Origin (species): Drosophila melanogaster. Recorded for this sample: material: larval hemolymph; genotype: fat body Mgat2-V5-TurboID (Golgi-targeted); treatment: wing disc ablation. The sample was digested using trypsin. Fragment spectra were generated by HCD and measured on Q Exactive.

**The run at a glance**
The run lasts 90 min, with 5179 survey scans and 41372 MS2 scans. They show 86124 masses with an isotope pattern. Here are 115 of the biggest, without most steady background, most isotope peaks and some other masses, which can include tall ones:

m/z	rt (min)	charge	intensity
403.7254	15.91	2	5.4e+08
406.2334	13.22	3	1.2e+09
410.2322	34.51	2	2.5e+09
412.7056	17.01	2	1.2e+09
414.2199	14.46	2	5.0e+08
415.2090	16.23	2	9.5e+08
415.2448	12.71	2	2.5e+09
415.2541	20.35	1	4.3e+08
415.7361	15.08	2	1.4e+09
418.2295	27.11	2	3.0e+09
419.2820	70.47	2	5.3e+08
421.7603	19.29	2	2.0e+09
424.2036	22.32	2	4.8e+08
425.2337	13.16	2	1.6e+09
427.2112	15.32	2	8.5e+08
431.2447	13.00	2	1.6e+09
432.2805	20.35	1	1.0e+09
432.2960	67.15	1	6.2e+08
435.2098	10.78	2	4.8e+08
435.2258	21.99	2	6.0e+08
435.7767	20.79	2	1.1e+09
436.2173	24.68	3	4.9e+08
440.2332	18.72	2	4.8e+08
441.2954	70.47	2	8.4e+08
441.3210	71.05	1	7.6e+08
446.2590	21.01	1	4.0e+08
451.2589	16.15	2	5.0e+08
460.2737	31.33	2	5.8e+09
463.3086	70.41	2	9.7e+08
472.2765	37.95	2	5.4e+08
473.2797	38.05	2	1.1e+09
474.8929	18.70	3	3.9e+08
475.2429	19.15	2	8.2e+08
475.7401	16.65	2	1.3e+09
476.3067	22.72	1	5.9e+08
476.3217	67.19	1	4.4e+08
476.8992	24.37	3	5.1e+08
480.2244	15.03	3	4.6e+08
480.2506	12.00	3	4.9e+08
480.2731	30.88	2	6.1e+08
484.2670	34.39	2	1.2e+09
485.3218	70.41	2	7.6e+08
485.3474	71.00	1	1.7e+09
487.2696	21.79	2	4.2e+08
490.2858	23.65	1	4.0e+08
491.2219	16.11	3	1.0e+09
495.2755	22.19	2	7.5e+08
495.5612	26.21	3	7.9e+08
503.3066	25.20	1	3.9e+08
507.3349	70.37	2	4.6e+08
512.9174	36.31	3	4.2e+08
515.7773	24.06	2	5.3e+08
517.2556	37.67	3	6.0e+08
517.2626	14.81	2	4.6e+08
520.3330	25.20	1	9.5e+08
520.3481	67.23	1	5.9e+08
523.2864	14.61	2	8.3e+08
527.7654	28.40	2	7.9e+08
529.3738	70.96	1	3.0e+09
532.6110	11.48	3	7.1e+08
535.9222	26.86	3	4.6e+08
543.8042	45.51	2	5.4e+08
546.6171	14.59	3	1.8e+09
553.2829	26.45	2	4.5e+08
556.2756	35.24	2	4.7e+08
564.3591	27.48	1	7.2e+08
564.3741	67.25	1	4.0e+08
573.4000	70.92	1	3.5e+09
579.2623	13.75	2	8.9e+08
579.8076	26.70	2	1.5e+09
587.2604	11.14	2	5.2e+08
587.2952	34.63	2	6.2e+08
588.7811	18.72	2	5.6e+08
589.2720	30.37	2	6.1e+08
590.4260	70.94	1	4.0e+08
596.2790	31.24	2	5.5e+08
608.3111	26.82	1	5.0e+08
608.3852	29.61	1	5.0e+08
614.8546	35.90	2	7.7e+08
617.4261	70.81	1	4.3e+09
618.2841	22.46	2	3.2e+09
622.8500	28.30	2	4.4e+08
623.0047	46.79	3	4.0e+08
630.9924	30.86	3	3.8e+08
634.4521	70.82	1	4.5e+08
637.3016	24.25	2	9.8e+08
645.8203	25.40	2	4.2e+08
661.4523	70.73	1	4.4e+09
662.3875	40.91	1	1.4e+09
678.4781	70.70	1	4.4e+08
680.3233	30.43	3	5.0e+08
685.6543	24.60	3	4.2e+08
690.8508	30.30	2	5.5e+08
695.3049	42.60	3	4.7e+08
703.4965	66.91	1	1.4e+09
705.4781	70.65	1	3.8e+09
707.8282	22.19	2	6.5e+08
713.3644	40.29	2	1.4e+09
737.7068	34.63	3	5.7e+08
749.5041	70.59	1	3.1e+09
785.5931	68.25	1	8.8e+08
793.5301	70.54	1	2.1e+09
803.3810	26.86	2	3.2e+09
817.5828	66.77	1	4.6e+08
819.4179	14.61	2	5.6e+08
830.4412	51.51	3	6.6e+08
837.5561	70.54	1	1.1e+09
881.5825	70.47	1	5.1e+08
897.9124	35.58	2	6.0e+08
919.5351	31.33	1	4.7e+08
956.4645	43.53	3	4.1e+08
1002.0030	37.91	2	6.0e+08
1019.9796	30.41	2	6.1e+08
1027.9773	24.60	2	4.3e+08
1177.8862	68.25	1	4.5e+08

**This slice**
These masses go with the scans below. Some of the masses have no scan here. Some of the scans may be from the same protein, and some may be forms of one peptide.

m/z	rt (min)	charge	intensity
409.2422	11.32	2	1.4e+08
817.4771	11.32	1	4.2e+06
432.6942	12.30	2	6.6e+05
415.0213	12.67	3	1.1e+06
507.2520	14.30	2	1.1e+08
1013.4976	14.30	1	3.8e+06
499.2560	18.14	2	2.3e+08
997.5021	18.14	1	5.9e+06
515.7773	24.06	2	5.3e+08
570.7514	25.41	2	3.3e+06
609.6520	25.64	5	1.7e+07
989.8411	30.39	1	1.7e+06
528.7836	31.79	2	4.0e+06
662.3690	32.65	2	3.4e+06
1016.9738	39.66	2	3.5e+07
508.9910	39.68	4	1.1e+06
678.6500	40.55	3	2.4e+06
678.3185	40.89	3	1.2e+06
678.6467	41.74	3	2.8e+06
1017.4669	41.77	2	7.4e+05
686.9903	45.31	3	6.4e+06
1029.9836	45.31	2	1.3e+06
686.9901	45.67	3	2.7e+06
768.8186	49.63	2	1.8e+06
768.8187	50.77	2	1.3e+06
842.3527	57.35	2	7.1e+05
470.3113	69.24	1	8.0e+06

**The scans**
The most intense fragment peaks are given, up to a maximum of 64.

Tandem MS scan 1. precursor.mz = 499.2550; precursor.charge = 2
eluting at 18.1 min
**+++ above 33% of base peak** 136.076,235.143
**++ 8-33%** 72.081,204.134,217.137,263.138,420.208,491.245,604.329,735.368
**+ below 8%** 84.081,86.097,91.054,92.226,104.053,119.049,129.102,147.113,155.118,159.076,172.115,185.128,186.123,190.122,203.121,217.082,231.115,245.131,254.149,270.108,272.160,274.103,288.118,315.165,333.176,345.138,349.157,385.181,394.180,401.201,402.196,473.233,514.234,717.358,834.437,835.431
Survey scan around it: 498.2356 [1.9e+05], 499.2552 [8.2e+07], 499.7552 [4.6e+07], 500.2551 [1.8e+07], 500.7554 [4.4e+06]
Annotated peaks: 147.113 -> y1 +K; 204.134 -> y2 +G; 333.176 -> y3 +E; 420.208 -> y4 +S; 491.245 -> y5 +A; 604.329 -> y6 +L; 735.368 -> y7 +M; 834.437 -> y8 +V; 263.138 -> b2 +YV; 394.180 -> b3 +M; 129.102 -> y1-H2O; 186.123 -> y2-H2O; 315.165 -> y3-H2O; 402.196 -> y4-H2O; 473.233 -> y5-H2O; 717.358 -> y7-H2O; 245.131 -> b2-H2O; 235.143 -> a2; 159.076 -> int AS; 185.128 -> int LA; 203.121 -> int VM-CO; 217.082 -> int SE; 231.115 -> int VM; 254.149 -> int LAS-H2O; 270.108 -> int ASE-H2O; 272.160 -> int LAS; 274.103 -> int SEG; 288.118 -> int ASE; 345.138 -> int ASEG; 401.201 -> int LASE; 72.081 -> immonium V; 84.081 -> immonium K-NH3; 86.097 -> immonium L/I; 104.053 -> immonium M; 136.076 -> immonium Y
Peptide call: YVMLASEGK
Confidence in the match: confident, 99%
From: Larval serum protein 1 gamma chain (Lsp1gamma, P11997)

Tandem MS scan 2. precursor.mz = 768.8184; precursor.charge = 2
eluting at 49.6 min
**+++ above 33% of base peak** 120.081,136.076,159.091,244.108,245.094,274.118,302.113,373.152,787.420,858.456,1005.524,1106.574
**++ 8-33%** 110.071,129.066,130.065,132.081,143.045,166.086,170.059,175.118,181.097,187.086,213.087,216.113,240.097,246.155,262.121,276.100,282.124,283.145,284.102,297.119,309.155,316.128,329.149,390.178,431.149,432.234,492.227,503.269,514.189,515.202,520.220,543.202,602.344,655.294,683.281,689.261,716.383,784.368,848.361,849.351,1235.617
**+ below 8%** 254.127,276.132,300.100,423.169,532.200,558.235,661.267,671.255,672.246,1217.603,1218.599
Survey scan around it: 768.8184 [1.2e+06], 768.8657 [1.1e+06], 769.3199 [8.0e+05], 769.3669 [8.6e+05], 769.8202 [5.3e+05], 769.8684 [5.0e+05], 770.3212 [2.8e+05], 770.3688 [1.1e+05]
Annotated peaks: 166.086 -> y1 +F; 329.149 -> y2 +Y; 848.361 -> y6; 244.108 -> b2 +GW; 373.152 -> b3 +E; 558.235 -> b5 +QG; 689.261 -> b6 +M; 784.368 -> y6-CH4SO; 671.255 -> b6-H2O; 672.246 -> b6-NH3; 216.113 -> a2; 423.169 -> int M[Oxidation]QF; 520.220 -> int PM[Oxidation]QF; 683.281 -> int PM[Oxidation]QFY; 120.081 -> immonium F; 136.076 -> immonium Y; 159.091 -> immonium W
Peptide call: GWEQGMPM[Oxidation]QFYF
Confidence in the match: confident, 98%
From: Larval serum protein 1 gamma chain (Lsp1gamma, P11997)

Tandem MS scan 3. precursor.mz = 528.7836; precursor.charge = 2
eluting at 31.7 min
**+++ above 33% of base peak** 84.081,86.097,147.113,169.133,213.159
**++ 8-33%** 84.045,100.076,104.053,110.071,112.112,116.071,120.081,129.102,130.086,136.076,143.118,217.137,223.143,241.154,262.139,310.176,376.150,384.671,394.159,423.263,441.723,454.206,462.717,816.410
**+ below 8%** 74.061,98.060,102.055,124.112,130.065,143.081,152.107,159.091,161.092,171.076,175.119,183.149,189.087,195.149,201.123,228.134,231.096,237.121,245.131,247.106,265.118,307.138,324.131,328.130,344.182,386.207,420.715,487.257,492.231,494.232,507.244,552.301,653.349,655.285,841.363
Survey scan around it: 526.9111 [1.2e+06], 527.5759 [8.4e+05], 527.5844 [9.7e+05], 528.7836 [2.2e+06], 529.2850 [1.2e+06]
Annotated peaks: 147.113 -> y1 +K; 310.176 -> y2 +Y; 423.263 -> y3 +L; 552.301 -> y4 +E; 653.349 -> y5 +T; 816.410 -> y6 +Y; 241.154 -> b2 +[Delta:H(2)C(2)]-IT; 129.102 -> y1-H2O; 130.086 -> y1-NH3; 223.143 -> b2-H2O; 386.207 -> b3-H2O; 487.257 -> b4-H2O; 112.112 -> a1; 213.159 -> a2; 231.096 -> int TE; 237.121 -> int TY-CO; 247.106 -> int TY-H2O; 265.118 -> int TY; 344.182 -> int TEL; 376.150 -> int YTE-H2O; 394.159 -> int YTE; 507.244 -> int YTEL; 74.061 -> immonium T; 84.045 -> immonium E-H2O; 84.081 -> immonium K-NH3; 86.097 -> immonium L/I; 102.055 -> immonium E; 136.076 -> immonium Y
Peptide call: [Delta:H(2)C(2)]-ITYTELYK
Confidence in the match: probable, 85%
From: Larval serum protein 1 gamma chain (Lsp1gamma, P11997)

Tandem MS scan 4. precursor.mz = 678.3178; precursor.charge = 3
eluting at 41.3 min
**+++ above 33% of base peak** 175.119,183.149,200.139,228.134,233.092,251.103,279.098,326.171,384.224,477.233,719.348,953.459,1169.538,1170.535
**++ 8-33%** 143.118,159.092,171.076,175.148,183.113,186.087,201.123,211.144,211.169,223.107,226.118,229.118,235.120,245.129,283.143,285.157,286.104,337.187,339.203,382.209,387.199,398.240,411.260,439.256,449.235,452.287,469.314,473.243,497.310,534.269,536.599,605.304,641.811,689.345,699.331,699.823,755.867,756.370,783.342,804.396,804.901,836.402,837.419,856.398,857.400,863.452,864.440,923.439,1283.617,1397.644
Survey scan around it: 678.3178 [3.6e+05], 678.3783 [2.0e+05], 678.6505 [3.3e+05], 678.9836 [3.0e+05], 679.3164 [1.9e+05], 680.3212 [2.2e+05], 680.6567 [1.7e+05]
Annotated peaks: 175.119 -> y1 +R; 387.199 -> y3 +PD; 534.269 -> y4 +F; 605.304 -> y5 +A; 719.348 -> y6 +N; 856.398 -> y7 +H; 953.459 -> y8 +P; 477.233 -> y8++; 1169.538 -> y10 +SE; 641.811 -> y11++ +I; 1397.644 -> y12 +D; 699.331 -> y12++; 755.867 -> y13++ +L; 804.396 -> y14++ +P; 536.599 -> y14+++; 279.098 -> b2 +YD; 251.103 -> a2; 326.171 -> int PLD; 439.256 -> int PLDI; 473.243 -> int DFPL; 804.901 -> y14++ M+1; 1170.535 -> y10 M+1
Peptide call: YDFPLDISEPHNAFPDR
Confidence in the match: confident, 99%
From: Larval serum protein 1 gamma chain (Lsp1gamma, P11997)

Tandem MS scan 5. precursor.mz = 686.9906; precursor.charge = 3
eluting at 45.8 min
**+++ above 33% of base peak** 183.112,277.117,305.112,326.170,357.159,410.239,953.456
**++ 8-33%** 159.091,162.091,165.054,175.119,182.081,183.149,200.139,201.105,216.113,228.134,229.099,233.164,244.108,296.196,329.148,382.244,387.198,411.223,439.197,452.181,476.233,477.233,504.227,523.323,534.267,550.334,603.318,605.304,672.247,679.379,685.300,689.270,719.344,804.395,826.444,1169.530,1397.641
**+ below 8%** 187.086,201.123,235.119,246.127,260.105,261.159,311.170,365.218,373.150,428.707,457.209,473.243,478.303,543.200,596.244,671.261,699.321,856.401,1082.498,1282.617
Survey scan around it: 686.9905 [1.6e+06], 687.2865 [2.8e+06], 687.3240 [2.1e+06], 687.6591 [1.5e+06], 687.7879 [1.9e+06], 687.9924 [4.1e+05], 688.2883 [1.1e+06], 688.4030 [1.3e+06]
Compared with scan 4, this peptide measures about 26.02 Da heavier. Shared peaks include scan 4's y6, y7, y8, y8++, y10, y12, y12++ and y14++. Shifted by that mass: scan 4's b2 to 305.112.
Annotated peaks: 175.119 -> y1 +R; 387.198 -> y3 +PD; 534.267 -> y4 +F; 605.304 -> y5 +A; 719.344 -> y6 +N; 856.401 -> y7 +H; 428.707 -> y7++; 953.456 -> y8 +P; 477.233 -> y8++; 1082.498 -> y9 +E; 1169.530 -> y10 +S; 1282.617 -> y11 +I; 1397.641 -> y12 +D; 699.321 -> y12++; 804.395 -> y14++ +PL; 305.112 -> b2 +[Delta:H(2)C(2)]-YD; 452.181 -> b3 +F; 162.091 -> a1; 277.117 -> a2; 326.170 -> int PLD
Peptide call: [Delta:H(2)C(2)]-YDFPLDISEPHNAFPDR
Confidence in the match: probable, 85%
From: Larval serum protein 1 gamma chain (Lsp1gamma, P11997)

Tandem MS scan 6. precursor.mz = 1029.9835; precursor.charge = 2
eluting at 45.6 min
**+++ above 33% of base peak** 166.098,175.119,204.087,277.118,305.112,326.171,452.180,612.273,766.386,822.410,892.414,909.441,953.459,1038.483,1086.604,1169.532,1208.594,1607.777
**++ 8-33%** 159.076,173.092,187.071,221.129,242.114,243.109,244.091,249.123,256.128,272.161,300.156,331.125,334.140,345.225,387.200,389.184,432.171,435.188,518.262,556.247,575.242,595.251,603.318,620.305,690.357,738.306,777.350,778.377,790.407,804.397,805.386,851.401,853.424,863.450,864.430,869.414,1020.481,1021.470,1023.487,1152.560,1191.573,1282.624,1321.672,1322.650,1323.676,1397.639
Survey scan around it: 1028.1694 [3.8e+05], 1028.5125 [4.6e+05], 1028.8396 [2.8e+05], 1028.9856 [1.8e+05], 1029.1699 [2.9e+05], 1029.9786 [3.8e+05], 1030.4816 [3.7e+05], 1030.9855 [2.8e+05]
The same neutral mass as scan 5, in a different charge state and at about the same time. Shared peaks include scan 5's b3, y1, y3, y8, y10, y11, y12 and y14++.
Annotated peaks: 175.119 -> y1 +R; 387.200 -> y3 +PD; 953.459 -> y8; 1169.532 -> y10 +SE; 1282.624 -> y11 +I; 1397.639 -> y12 +D; 1607.777 -> y14 +PL; 804.397 -> y14++; 305.112 -> b2 +[Delta:H(2)C(2)]-YD; 452.180 -> b3 +F; 777.350 -> b6 +PLD; 869.414 -> y15-NH3++; 277.118 -> a2; 1021.470 -> parent-NH3++; 326.171 -> int PLD
Peptide call: [Delta:H(2)C(2)]-YDFPLDISEPHNAFPDR
Confidence in the match: probable, 85%
From: Larval serum protein 1 gamma chain (Lsp1gamma, P11997)

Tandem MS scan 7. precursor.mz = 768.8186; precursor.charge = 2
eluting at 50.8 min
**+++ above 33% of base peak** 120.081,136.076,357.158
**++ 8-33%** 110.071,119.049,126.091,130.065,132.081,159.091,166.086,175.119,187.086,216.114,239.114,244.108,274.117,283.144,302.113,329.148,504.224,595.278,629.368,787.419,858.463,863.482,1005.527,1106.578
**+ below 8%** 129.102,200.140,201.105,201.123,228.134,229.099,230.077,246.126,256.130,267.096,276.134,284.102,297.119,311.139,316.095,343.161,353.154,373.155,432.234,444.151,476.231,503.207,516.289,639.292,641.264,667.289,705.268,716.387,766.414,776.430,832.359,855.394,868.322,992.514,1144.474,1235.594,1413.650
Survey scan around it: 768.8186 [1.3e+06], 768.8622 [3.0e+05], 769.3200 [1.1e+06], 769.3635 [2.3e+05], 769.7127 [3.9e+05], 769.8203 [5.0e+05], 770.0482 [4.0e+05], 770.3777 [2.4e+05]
The same precursor as scan 2. A modification may sit on another residue here, which would move the fragments between the two sites. Shared peaks include that scan's b2, b3, y1 and y2.
Annotated peaks: 166.086 -> y1 +F; 329.148 -> y2 +Y; 832.359 -> y6; 244.108 -> b2 +GW; 373.155 -> b3 +E; 705.268 -> b6 +QGM[Oxidation]; 311.139 -> y2-H2O; 641.264 -> b6-CH4SO; 216.114 -> a2; 201.105 -> int PM-CO; 229.099 -> int PM; 276.134 -> int QF; 357.158 -> int PMQ; 504.224 -> int PMQF; 667.289 -> int PMQFY; 120.081 -> immonium F; 136.076 -> immonium Y; 159.091 -> immonium W
Peptide call: GWEQGM[Oxidation]PMQFYF
Confidence in the match: possible, 60%
From: Larval serum protein 1 gamma chain (Lsp1gamma, P11997), if the peptide is right

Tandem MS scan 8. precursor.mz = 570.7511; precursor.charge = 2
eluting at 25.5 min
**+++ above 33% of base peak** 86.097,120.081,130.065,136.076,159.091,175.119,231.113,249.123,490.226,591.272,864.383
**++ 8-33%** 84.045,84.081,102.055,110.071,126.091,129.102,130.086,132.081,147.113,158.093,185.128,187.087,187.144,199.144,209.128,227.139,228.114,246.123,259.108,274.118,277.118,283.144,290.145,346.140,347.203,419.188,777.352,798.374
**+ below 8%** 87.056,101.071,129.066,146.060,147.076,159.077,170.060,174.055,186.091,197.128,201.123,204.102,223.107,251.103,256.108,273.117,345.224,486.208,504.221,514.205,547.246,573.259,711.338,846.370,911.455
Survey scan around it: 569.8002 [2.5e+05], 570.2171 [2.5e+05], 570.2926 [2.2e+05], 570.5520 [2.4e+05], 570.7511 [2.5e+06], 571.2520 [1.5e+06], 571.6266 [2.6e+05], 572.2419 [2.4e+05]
Annotated peaks: 175.119 -> y1 +R; 290.145 -> y2 +D; 419.188 -> y3 +E; 490.226 -> y4 +A; 591.272 -> y5 +T; 777.352 -> y6 +W; 864.383 -> y7 +S; 277.118 -> b2 +EF; 158.093 -> y1-NH3; 273.117 -> y2-NH3; 573.259 -> y5-H2O; 846.370 -> y7-H2O; 259.108 -> b2-H2O; 346.140 -> b3-H2O; 102.055 -> a1; 249.123 -> a2; 246.123 -> int SW-CO; 256.108 -> int SW-H2O; 274.118 -> int SW; 84.045 -> immonium E-H2O; 120.081 -> immonium F; 159.091 -> immonium W
Peptide call: EFSWTAEDR
Confidence in the match: confident, 99%
From: Larval serum protein 1 gamma chain (Lsp1gamma, P11997)

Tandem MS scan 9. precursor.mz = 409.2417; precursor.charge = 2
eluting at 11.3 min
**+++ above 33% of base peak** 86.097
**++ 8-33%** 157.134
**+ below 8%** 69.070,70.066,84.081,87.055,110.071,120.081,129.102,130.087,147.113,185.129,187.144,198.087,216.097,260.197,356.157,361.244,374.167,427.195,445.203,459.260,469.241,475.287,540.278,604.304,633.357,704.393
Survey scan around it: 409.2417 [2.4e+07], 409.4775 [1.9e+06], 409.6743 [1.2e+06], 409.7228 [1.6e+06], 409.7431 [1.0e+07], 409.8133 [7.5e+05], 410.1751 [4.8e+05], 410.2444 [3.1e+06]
Annotated peaks: 147.113 -> y1 +K; 260.197 -> y2 +I; 361.244 -> y3 +T; 475.287 -> y4 +N; 633.357 -> y6 +GT; 704.393 -> y7 +A; 185.129 -> b2 +IA; 129.102 -> y1-H2O; 130.087 -> y1-NH3; 540.278 -> b6-H2O; 157.134 -> a2; 198.087 -> int TN-H2O; 216.097 -> int TN; 374.167 -> int GTNT; 84.081 -> immonium K-NH3; 86.097 -> immonium L/I; 87.055 -> immonium N
Peptide call: IAGTNTIK
Confidence in the match: confident, 99%
From: Larval serum protein 1 gamma chain (Lsp1gamma, P11997)

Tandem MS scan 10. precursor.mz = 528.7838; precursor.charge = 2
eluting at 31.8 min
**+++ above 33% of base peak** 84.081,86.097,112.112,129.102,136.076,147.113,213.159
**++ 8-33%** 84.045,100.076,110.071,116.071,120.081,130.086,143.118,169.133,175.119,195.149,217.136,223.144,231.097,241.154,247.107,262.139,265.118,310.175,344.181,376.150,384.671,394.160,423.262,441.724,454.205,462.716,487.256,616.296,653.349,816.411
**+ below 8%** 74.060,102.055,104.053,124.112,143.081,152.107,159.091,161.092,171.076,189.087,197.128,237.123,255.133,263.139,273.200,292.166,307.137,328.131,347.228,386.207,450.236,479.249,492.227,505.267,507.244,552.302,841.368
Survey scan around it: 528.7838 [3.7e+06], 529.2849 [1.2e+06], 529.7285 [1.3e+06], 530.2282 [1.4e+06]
Same precursor as scan 3 and at about the same time. Shared peaks include that scan's b2, y1, y2, y3, y4, y5 and y6.
Annotated peaks: 147.113 -> y1 +K; 310.175 -> y2 +Y; 423.262 -> y3 +L; 552.302 -> y4 +E; 653.349 -> y5 +T; 816.411 -> y6 +Y; 241.154 -> b2 +[Delta:H(2)C(2)]-IT; 505.267 -> b4 +YT; 129.102 -> y1-H2O; 130.086 -> y1-NH3; 292.166 -> y2-H2O; 223.144 -> b2-H2O; 386.207 -> b3-H2O; 487.256 -> b4-H2O; 616.296 -> b5-H2O; 112.112 -> a1; 213.159 -> a2; 231.097 -> int TE; 237.123 -> int TY-CO; 247.107 -> int TY-H2O; 265.118 -> int TY; 344.181 -> int TEL; 376.150 -> int YTE-H2O; 394.160 -> int YTE; 507.244 -> int YTEL; 74.060 -> immonium T; 84.045 -> immonium E-H2O; 84.081 -> immonium K-NH3; 86.097 -> immonium L/I; 102.055 -> immonium E; 136.076 -> immonium Y
Peptide call: [Delta:H(2)C(2)]-ITYTELYK
Confidence in the match: probable, 90%
From: Larval serum protein 1 gamma chain (Lsp1gamma, P11997)

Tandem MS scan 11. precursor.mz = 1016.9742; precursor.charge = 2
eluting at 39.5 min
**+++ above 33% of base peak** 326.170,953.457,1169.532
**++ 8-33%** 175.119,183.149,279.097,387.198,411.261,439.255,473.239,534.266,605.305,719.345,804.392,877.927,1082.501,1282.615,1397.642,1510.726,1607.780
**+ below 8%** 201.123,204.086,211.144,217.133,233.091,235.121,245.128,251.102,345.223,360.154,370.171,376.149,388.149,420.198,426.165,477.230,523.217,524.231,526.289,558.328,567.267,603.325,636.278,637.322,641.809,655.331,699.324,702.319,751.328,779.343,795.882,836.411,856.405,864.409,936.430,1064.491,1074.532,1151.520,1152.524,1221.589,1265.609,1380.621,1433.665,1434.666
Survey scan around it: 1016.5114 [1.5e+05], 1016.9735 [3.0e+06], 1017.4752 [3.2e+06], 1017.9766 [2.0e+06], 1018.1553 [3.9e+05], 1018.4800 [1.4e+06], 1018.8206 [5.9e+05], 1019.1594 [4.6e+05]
The same neutral mass as scan 4, at another charge, but 2 min earlier. Recurring here: that scan's y7, y8, y8++, y10, y11++, y12, y12++ and y14++.
Annotated peaks: 175.119 -> y1 +R; 387.198 -> y3 +PD; 534.266 -> y4 +F; 605.305 -> y5 +A; 719.345 -> y6 +N; 856.405 -> y7 +H; 953.457 -> y8 +P; 477.230 -> y8++; 1082.501 -> y9 +E; 1169.532 -> y10 +S; 1282.615 -> y11 +I; 641.809 -> y11++; 1397.642 -> y12 +D; 699.324 -> y12++; 1510.726 -> y13 +L; 1607.780 -> y14 +P; 804.392 -> y14++; 877.927 -> y15++ +F; 279.097 -> b2 +YD; 426.165 -> b3 +F; 523.217 -> b4 +P; 751.328 -> b6 +LD; 864.409 -> b7 +I; 370.171 -> y3-NH3; 702.319 -> y6-NH3; 936.430 -> y8-NH3; 1064.491 -> y9-H2O; 1151.520 -> y10-H2O; 1380.621 -> y12-NH3; 795.882 -> y14-NH3++; 251.102 -> a2; 183.149 -> int PL-CO; 201.123 -> int IS; 211.144 -> int PL; 217.133 -> int FP-CO; 245.128 -> int FP; 326.170 -> int PLD; 360.154 -> int DFP; 420.198 -> int PHNA; 439.255 -> int PLDI; 473.239 -> int DFPL; 526.289 -> int PLDIS; 567.267 -> int PHNAF; 655.331 -> int PLDISE; 1152.524 -> y10-H2O M+1
Peptide call: YDFPLDISEPHNAFPDR
Confidence in the match: confident, 99%
From: Larval serum protein 1 gamma chain (Lsp1gamma, P11997)

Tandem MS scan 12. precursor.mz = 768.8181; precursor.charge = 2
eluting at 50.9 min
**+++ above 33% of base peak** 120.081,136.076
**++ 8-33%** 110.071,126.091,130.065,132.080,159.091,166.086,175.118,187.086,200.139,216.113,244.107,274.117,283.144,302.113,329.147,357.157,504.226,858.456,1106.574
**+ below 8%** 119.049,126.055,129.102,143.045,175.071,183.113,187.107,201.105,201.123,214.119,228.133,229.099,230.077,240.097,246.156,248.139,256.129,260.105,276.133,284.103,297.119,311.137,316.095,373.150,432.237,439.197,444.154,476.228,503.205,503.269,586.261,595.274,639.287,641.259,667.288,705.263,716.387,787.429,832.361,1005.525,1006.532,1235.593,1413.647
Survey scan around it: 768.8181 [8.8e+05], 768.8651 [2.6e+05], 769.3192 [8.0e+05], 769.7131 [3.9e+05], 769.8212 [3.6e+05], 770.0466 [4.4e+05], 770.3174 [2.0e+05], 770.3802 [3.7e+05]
Same precursor as scan 2. A modification may sit on another residue here, which would move the fragments between the two sites. Shared peaks include that scan's b2, b3, y1 and y2.
Annotated peaks: 166.086 -> y1 +F; 329.147 -> y2 +Y; 832.361 -> y6; 244.107 -> b2 +GW; 373.150 -> b3 +E; 705.263 -> b6 +QGM[Oxidation]; 311.137 -> y2-H2O; 586.261 -> y4-H2O; 216.113 -> a2; 201.105 -> int PM-CO; 229.099 -> int PM; 248.139 -> int QF-CO; 260.105 -> int MQ; 276.133 -> int QF; 302.113 -> int GM[Oxidation]P; 357.157 -> int PMQ; 439.197 -> int QFY; 504.226 -> int PMQF; 667.288 -> int PMQFY; 120.081 -> immonium F; 136.076 -> immonium Y; 159.091 -> immonium W
Peptide call: GWEQGM[Oxidation]PMQFYF
Confidence in the match: likely, 70%
From: Larval serum protein 1 gamma chain (Lsp1gamma, P11997), if the peptide is right

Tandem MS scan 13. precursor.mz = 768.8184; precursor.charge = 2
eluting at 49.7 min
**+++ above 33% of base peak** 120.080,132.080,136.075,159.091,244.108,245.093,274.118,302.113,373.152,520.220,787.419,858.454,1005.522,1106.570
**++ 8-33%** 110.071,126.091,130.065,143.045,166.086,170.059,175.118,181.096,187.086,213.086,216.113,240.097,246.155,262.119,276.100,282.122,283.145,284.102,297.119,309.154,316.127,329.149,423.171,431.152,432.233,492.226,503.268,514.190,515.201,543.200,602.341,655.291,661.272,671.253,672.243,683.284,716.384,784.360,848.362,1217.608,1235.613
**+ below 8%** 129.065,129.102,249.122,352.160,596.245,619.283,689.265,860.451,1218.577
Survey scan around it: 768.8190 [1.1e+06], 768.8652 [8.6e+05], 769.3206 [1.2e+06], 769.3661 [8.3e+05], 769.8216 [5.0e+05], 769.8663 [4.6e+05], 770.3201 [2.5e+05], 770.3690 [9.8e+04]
Same precursor as scan 2 and at about the same time. Recurring here: scan 2's b2, b3, b6, y1, y2 and y6.
Annotated peaks: 166.086 -> y1 +F; 329.149 -> y2 +Y; 848.362 -> y6; 244.108 -> b2 +GW; 373.152 -> b3 +E; 689.265 -> b6 +QGM; 784.360 -> y6-CH4SO; 671.253 -> b6-H2O; 672.243 -> b6-NH3; 216.113 -> a2; 661.272 -> a6; 423.171 -> int M[Oxidation]QF; 520.220 -> int PM[Oxidation]QF; 683.284 -> int PM[Oxidation]QFY; 120.080 -> immonium F; 136.075 -> immonium Y; 159.091 -> immonium W
Peptide call: GWEQGMPM[Oxidation]QFYF
Confidence in the match: likely, 65%
From: Larval serum protein 1 gamma chain (Lsp1gamma, P11997), if the peptide is right

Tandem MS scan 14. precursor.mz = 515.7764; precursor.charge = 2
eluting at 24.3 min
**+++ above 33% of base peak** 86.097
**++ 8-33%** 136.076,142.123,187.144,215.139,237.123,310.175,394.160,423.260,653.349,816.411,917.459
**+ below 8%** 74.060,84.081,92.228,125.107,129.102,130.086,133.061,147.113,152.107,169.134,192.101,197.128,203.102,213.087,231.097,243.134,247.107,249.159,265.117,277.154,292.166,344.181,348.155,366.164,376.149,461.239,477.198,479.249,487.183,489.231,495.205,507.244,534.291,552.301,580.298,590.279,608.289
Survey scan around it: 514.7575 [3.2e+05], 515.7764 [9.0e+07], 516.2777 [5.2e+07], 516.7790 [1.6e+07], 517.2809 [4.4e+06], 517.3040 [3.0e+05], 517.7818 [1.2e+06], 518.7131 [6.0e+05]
Compared with scan 3, the neutral mass is about 26.01 Da lighter. Recurring here: scan 3's y1, y2, y3, y4, y5 and y6. Moved by the same mass: scan 3's b2 to 215.139.
Annotated peaks: 147.113 -> y1 +K; 310.175 -> y2 +Y; 423.260 -> y3 +L; 552.301 -> y4 +E; 653.349 -> y5 +T; 816.411 -> y6 +Y; 917.459 -> y7 +T; 215.139 -> b2 +IT; 479.249 -> b4 +YT; 608.289 -> b5 +E; 129.102 -> y1-H2O; 130.086 -> y1-NH3; 292.166 -> y2-H2O; 534.291 -> y4-H2O; 197.128 -> b2-H2O; 461.239 -> b4-H2O; 590.279 -> b5-H2O; 187.144 -> a2; 580.298 -> a5; 203.102 -> int TE-CO; 213.087 -> int TE-H2O; 231.097 -> int TE; 237.123 -> int TY-CO; 243.134 -> int EL; 247.107 -> int TY-H2O; 249.159 -> int LY-CO; 265.117 -> int TY; 277.154 -> int LY; 344.181 -> int TEL; 348.155 -> int TYT-H2O; 366.164 -> int TYT; 376.149 -> int YTE-H2O; 394.160 -> int YTE; 495.205 -> int TYTE; 507.244 -> int YTEL; 74.060 -> immonium T; 84.081 -> immonium K-NH3; 86.097 -> immonium L/I; 136.076 -> immonium Y
Peptide call: ITYTELYK
Confidence in the match: confident, 99%
From: Larval serum protein 1 gamma chain (Lsp1gamma, P11997)

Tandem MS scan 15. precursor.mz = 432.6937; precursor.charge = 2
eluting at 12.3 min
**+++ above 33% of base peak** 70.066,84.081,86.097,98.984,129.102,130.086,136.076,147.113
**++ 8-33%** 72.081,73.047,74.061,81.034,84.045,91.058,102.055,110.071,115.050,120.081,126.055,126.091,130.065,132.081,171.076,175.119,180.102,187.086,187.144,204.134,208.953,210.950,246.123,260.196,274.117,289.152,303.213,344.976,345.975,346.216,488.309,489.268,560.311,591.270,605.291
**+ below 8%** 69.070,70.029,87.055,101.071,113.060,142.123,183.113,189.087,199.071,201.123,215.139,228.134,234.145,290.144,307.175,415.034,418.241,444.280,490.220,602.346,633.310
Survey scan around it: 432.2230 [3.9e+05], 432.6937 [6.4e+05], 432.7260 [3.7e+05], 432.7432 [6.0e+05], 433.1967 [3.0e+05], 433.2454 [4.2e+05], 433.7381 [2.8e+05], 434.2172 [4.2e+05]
Annotated peaks: 175.119 -> y1 +R; 290.144 -> y2 +D; 490.220 -> y4 +AE; 591.270 -> y5 +T; 274.117 -> b2 +SW; 246.123 -> a2; 74.061 -> immonium T; 84.045 -> immonium E-H2O; 102.055 -> immonium E
Peptide call: SWTAEDR
Confidence in the match: possible, 45%
From: Larval serum protein 1 gamma chain (Lsp1gamma, P11997), if the peptide is right

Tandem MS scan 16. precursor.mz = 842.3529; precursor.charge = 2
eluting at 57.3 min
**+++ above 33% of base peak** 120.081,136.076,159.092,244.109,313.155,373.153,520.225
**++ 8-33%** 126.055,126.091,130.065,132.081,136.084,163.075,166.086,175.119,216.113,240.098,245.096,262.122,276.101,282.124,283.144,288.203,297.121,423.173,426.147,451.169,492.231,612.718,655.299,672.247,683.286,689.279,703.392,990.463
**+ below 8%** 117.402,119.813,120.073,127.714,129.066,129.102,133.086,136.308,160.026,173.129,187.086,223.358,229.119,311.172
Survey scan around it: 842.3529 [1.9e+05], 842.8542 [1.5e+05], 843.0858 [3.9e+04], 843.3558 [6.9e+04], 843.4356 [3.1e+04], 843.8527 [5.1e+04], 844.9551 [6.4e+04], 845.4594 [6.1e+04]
Relative to scan 2, this peptide measures about 147.07 Da heavier. Recurring here: that scan's b2, b3 and y1.
Annotated peaks: 166.086 -> y1 +F; 313.155 -> y2 +F; 244.109 -> b2 +GW; 373.153 -> b3 +E; 689.279 -> b6 +QGM; 672.247 -> b6-NH3; 216.113 -> a2; 245.096 -> int PM[Oxidation]; 276.101 -> int M[Oxidation]Q; 423.173 -> int M[Oxidation]QF; 520.225 -> int PM[Oxidation]QF; 683.286 -> int PM[Oxidation]QFY; 120.081 -> immonium F; 136.076 -> immonium Y; 159.092 -> immonium W
Peptide call: GWEQGMPM[Oxidation]QFYFF
Confidence in the match: possible, 60%
From: Larval serum protein 1 gamma chain (Lsp1gamma, P11997), if the peptide is right

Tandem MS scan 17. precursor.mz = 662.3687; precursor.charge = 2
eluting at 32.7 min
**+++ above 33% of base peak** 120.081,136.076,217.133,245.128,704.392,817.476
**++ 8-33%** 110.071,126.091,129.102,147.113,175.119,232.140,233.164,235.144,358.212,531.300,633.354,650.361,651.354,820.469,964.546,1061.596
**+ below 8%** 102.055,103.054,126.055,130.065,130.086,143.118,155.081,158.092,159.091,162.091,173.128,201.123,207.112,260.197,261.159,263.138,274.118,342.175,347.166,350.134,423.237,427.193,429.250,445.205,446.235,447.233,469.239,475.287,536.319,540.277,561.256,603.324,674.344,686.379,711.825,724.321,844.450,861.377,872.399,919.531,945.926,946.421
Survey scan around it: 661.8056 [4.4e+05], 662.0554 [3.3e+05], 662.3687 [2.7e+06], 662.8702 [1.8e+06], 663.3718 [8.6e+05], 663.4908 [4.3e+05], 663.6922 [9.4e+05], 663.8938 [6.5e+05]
Against scan 9, the neutral mass is about 506.25 Da heavier. Shared peaks include that scan's y1, y2, y4, y6 and y7.
Annotated peaks: 147.113 -> y1 +K; 260.197 -> y2 +I; 475.287 -> y4 +NT; 633.354 -> y6 +GT; 704.392 -> y7 +A; 817.476 -> y8 +I; 964.546 -> y9 +F; 1061.596 -> y10 +P; 531.300 -> y10++; 263.138 -> b2 +VY; 129.102 -> y1-H2O; 130.086 -> y1-NH3; 686.379 -> y7-H2O; 245.128 -> b2-H2O; 235.144 -> a2; 233.164 -> int FI-CO; 261.159 -> int FI; 358.212 -> int PFI; 429.250 -> int PFIA; 120.081 -> immonium F; 136.076 -> immonium Y
Peptide call: VYPFIAGTNTIK
Confidence in the match: confident, 99%
From: Larval serum protein 1 gamma chain (Lsp1gamma, P11997)

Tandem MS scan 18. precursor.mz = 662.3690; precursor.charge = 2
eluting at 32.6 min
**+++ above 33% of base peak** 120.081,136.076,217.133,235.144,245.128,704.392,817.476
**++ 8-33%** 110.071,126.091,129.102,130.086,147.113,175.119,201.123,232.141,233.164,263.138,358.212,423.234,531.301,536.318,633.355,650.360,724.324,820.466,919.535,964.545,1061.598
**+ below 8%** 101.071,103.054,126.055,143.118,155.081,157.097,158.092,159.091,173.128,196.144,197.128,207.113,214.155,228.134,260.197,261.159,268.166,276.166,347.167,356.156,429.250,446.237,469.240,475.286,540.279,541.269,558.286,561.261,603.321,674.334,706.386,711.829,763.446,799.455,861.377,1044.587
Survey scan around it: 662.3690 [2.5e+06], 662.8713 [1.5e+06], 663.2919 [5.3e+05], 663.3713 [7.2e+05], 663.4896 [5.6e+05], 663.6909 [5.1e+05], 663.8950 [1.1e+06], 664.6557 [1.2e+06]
Same precursor as scan 17 and at about the same time. Recurring here: scan 17's y2, y4, y6, y7, y8, y9, y10 and y10++.
Annotated peaks: 147.113 -> y1 +K; 260.197 -> y2 +I; 475.286 -> y4 +NT; 633.355 -> y6 +GT; 704.392 -> y7 +A; 817.476 -> y8 +I; 964.545 -> y9 +F; 1061.598 -> y10 +P; 531.301 -> y10++; 263.138 -> b2 +VY; 129.102 -> y1-H2O; 130.086 -> y1-NH3; 245.128 -> b2-H2O; 235.144 -> a2; 233.164 -> int FI-CO; 261.159 -> int FI; 358.212 -> int PFI; 429.250 -> int PFIA; 120.081 -> immonium F; 136.076 -> immonium Y
Peptide call: VYPFIAGTNTIK
Confidence in the match: confident, 99%
From: Larval serum protein 1 gamma chain (Lsp1gamma, P11997)

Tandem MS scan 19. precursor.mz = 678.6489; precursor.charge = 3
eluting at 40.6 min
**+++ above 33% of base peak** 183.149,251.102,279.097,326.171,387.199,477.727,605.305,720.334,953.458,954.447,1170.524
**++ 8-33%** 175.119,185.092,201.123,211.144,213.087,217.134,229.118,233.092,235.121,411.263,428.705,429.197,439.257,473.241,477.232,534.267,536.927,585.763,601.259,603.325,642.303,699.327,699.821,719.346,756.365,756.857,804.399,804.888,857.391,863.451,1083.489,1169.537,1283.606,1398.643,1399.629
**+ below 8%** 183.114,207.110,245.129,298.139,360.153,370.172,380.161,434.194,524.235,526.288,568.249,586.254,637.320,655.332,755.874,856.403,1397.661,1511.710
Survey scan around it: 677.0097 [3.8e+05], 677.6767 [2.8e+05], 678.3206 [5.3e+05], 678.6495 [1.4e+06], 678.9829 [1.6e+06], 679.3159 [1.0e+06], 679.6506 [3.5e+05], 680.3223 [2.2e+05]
Relative to scan 11, the neutral mass is about 0.99 Da heavier. Shared peaks include that scan's b2, y1, y3, y4 and y5. Moved by the same mass, divided by the ion's charge: scan 11's y6 to 720.334, y7 to 857.391, y8 to 954.447, y8++ to 477.727, y9 to 1083.489.
Annotated peaks: 175.119 -> y1 +R; 387.199 -> y3 +PD; 534.267 -> y4 +F; 605.305 -> y5 +A; 720.334 -> y6 +N[Deamidated]; 857.391 -> y7 +H; 429.197 -> y7++; 954.447 -> y8 +P; 477.727 -> y8++; 1083.489 -> y9 +E; 1170.524 -> y10 +S; 585.763 -> y10++; 1283.606 -> y11 +I; 642.303 -> y11++; 1398.643 -> y12 +D; 699.821 -> y12++; 1511.710 -> y13 +L; 756.365 -> y13++; 804.888 -> y14++ +P; 536.927 -> y14+++; 279.097 -> b2 +YD; 370.172 -> y3-NH3; 251.102 -> a2; 183.114 -> int IS-H2O; 183.149 -> int PL-CO; 185.092 -> int PD-CO; 201.123 -> int IS; 211.144 -> int PL; 213.087 -> int PD; 217.134 -> int FP-CO; 229.118 -> int LD; 235.121 -> int PH; 245.129 -> int FP; 326.171 -> int PLD; 360.153 -> int DFP; 439.257 -> int PLDI; 473.241 -> int DFPL; 526.288 -> int PLDIS; 568.249 -> int PHN[Deamidated]AF; 655.332 -> int PLDISE
Peptide call: YDFPLDISEPHN[Deamidated]AFPDR
Confidence in the match: confident, 98%
From: Larval serum protein 1 gamma chain (Lsp1gamma, P11997)

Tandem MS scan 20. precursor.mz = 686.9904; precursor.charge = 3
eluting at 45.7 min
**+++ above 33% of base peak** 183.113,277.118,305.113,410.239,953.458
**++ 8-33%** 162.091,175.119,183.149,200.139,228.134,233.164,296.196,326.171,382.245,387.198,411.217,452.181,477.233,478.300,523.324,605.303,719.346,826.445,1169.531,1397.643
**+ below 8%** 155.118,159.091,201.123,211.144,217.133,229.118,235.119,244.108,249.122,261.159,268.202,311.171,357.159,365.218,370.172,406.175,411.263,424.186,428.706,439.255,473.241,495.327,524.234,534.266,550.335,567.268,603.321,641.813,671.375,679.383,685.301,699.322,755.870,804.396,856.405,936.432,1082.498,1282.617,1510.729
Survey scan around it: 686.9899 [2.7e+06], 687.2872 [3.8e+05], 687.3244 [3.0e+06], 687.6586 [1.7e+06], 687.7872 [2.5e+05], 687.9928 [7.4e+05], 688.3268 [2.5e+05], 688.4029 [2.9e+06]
The same precursor as scan 5 and at about the same time. The peaks in common include that scan's y8, y8++, y9, y10, y11, y12, y12++ and y14++.
Annotated peaks: 175.119 -> y1 +R; 387.198 -> y3 +PD; 534.266 -> y4 +F; 605.303 -> y5 +A; 719.346 -> y6 +N; 856.405 -> y7 +H; 428.706 -> y7++; 953.458 -> y8 +P; 477.233 -> y8++; 1082.498 -> y9 +E; 1169.531 -> y10 +S; 1282.617 -> y11 +I; 641.813 -> y11++; 1397.643 -> y12 +D; 699.322 -> y12++; 1510.729 -> y13 +L; 755.870 -> y13++; 804.396 -> y14++ +P; 305.113 -> b2 +[Delta:H(2)C(2)]-YD; 452.181 -> b3 +F; 370.172 -> y3-NH3; 936.432 -> y8-NH3; 162.091 -> a1; 277.118 -> a2; 424.186 -> a3; 183.113 -> int IS-H2O; 183.149 -> int PL-CO; 201.123 -> int IS; 211.144 -> int PL; 229.118 -> int LD; 235.119 -> int PH; 326.171 -> int PLD; 439.255 -> int PLDI; 473.241 -> int DFPL; 567.268 -> int PHNAF
Peptide call: [Delta:H(2)C(2)]-YDFPLDISEPHNAFPDR
Confidence in the match: probable, 85%
From: Larval serum protein 1 gamma chain (Lsp1gamma, P11997)

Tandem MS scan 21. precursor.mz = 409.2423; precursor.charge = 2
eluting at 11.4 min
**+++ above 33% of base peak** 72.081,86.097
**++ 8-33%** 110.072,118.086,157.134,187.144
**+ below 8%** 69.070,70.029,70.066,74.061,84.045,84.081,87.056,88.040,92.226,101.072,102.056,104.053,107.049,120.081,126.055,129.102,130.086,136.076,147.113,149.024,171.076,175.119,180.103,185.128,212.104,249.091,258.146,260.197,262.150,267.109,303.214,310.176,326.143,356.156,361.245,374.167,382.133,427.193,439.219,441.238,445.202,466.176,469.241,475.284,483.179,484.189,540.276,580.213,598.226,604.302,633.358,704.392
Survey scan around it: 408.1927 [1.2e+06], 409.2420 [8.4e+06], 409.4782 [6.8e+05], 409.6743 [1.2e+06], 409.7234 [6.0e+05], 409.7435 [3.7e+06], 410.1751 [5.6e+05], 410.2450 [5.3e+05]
Same precursor as scan 9 and at about the same time. Shared peaks include scan 9's b2, y1, y2, y3, y4, y6 and y7.
Annotated peaks: 147.113 -> y1 +K; 260.197 -> y2 +I; 361.245 -> y3 +T; 475.284 -> y4 +N; 633.358 -> y6 +GT; 704.392 -> y7 +A; 185.128 -> b2 +IA; 129.102 -> y1-H2O; 130.086 -> y1-NH3; 540.276 -> b6-H2O; 157.134 -> a2; 374.167 -> int GTNT; 74.061 -> immonium T; 84.081 -> immonium K-NH3; 86.097 -> immonium L/I; 87.056 -> immonium N
Peptide call: IAGTNTIK
Confidence in the match: probable, 90%
From: Larval serum protein 1 gamma chain (Lsp1gamma, P11997)

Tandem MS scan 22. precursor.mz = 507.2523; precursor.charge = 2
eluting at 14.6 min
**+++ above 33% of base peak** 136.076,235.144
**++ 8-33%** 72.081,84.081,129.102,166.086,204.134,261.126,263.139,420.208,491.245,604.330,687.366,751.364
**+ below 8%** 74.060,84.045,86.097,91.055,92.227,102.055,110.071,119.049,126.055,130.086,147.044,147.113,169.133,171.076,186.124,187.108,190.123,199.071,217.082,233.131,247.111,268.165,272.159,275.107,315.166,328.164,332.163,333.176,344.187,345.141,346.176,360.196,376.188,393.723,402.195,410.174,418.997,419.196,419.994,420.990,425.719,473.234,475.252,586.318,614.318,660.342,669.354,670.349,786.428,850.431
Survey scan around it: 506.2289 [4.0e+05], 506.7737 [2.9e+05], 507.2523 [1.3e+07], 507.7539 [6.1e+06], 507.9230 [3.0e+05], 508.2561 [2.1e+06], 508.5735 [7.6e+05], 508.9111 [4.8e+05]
Relative to scan 1, this peptide measures about 15.99 Da heavier. Shared peaks include scan 1's b2, y1, y2, y3, y4, y5 and y6. Shifted by that mass: that scan's b3 to 410.174, y7 to 751.364, y8 to 850.431.
Annotated peaks: 147.113 -> y1 +K; 204.134 -> y2 +G; 333.176 -> y3 +E; 420.208 -> y4 +S; 491.245 -> y5 +A; 604.330 -> y6 +L; 751.364 -> y7 +M[Oxidation]; 376.188 -> y7++; 850.431 -> y8 +V; 425.719 -> y8++; 263.139 -> b2 +YV; 410.174 -> b3 +M[Oxidation]; 129.102 -> y1-H2O; 130.086 -> y1-NH3; 186.124 -> y2-H2O; 187.108 -> y2-NH3; 315.166 -> y3-H2O; 402.195 -> y4-H2O; 473.234 -> y5-H2O; 586.318 -> y6-H2O; 687.366 -> y7-CH4SO; 344.187 -> y7-CH4SO++; 393.723 -> y8-CH4SO++; 346.176 -> b3-CH4SO; 235.144 -> a2; 475.252 -> parent-CH4SO++; 199.071 -> int SE-H2O; 217.082 -> int SE; 233.131 -> int M[Oxidation]L-CO; 247.111 -> int VM[Oxidation]; 261.126 -> int M[Oxidation]L; 272.159 -> int LAS; 332.163 -> int M[Oxidation]LA; 345.141 -> int ASEG; 360.196 -> int VM[Oxidation]L; 419.196 -> int M[Oxidation]LAS; 72.081 -> immonium V; 84.045 -> immonium E-H2O; 84.081 -> immonium K-NH3; 86.097 -> immonium L/I; 102.055 -> immonium E; 136.076 -> immonium Y
Peptide call: YVM[Oxidation]LASEGK
Confidence in the match: confident, 99%
From: Larval serum protein 1 gamma chain (Lsp1gamma, P11997)

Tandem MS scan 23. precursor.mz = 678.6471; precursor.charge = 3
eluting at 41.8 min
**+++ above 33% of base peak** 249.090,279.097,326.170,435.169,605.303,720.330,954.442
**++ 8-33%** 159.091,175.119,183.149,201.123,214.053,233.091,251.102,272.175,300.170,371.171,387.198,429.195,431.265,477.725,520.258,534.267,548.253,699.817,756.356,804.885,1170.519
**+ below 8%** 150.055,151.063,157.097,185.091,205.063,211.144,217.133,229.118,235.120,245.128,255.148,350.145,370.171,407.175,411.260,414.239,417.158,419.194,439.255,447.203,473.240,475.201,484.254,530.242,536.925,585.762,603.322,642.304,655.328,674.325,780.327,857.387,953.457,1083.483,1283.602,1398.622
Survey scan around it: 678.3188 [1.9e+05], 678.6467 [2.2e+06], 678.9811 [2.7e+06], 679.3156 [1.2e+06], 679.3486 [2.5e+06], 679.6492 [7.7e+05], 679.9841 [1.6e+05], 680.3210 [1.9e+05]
Same precursor as scan 19. Shared peaks include scan 19's y10++, y11, y11++, y12, y12++, y13++, y14++ and y14+++.
Annotated peaks: 175.119 -> y1 +R; 387.198 -> y3 +PD; 534.267 -> y4 +F; 605.303 -> y5 +A; 720.330 -> y6 +N[Deamidated]; 857.387 -> y7 +H; 429.195 -> y7++; 954.442 -> y8 +P; 477.725 -> y8++; 1083.483 -> y9 +E; 1170.519 -> y10 +S; 585.762 -> y10++; 1283.602 -> y11 +I; 642.304 -> y11++; 1398.622 -> y12 +D; 699.817 -> y12++; 756.356 -> y13++ +L; 804.885 -> y14++ +P; 536.925 -> y14+++; 279.097 -> b2 +YD; 370.171 -> y3-NH3; 251.102 -> a2; 326.170 -> int PLD; 350.145 -> int PHN[Deamidated]; 439.255 -> int PLDI; 473.240 -> int DFPL; 655.328 -> int PLDISE
Peptide call: YDFPLDISEPHN[Deamidated]AFPDR
Confidence in the match: confident, 99%
From: Larval serum protein 1 gamma chain (Lsp1gamma, P11997)

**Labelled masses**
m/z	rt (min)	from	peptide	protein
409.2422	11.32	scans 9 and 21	IAGTNTIK	Lsp1gamma
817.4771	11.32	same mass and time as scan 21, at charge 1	IAGTNTIK	Lsp1gamma
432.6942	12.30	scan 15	SWTAEDR (only a guess)	Lsp1gamma, if the peptide is right
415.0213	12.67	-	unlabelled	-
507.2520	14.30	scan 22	YVM[Oxidation]LASEGK	Lsp1gamma
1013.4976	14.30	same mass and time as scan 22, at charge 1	YVM[Oxidation]LASEGK	Lsp1gamma
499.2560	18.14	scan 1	YVMLASEGK	Lsp1gamma
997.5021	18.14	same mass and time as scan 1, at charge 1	YVMLASEGK	Lsp1gamma
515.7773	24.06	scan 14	ITYTELYK	Lsp1gamma
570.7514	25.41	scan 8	EFSWTAEDR	Lsp1gamma
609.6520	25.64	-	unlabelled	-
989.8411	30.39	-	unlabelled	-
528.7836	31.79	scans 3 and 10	[Delta:H(2)C(2)]-ITYTELYK	Lsp1gamma
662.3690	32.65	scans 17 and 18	VYPFIAGTNTIK	Lsp1gamma
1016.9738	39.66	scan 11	YDFPLDISEPHNAFPDR	Lsp1gamma
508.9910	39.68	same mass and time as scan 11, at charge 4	YDFPLDISEPHNAFPDR	Lsp1gamma
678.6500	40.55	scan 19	YDFPLDISEPHN[Deamidated]AFPDR	Lsp1gamma
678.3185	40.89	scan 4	YDFPLDISEPHNAFPDR	Lsp1gamma
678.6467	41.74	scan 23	YDFPLDISEPHN[Deamidated]AFPDR	Lsp1gamma
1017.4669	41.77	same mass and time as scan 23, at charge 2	YDFPLDISEPHN[Deamidated]AFPDR	Lsp1gamma
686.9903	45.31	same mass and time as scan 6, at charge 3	[Delta:H(2)C(2)]-YDFPLDISEPHNAFPDR	Lsp1gamma
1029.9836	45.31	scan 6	[Delta:H(2)C(2)]-YDFPLDISEPHNAFPDR	Lsp1gamma
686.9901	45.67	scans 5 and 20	[Delta:H(2)C(2)]-YDFPLDISEPHNAFPDR	Lsp1gamma
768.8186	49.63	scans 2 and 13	GWEQGMPM[Oxidation]QFYF	Lsp1gamma
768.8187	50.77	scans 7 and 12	GWEQGM[Oxidation]PMQFYF (uncertain)	Lsp1gamma, if the peptide is right
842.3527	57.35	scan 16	GWEQGMPM[Oxidation]QFYFF (uncertain)	Lsp1gamma, if the peptide is right
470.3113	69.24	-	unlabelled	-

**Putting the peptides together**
- Scans 1, 2, 3, 4, 5, 6, 8, 9, 10, 11, 14, 17, 18, 19, 20, 21, 22 and 23: 7 peptides of Larval serum protein 1 gamma chain (Lsp1gamma, P11997). These scans cover residues 611-622, 627-669 and 675-686 of its 772 residues. Scans 7, 12, 13, 15 and 16 may belong here too.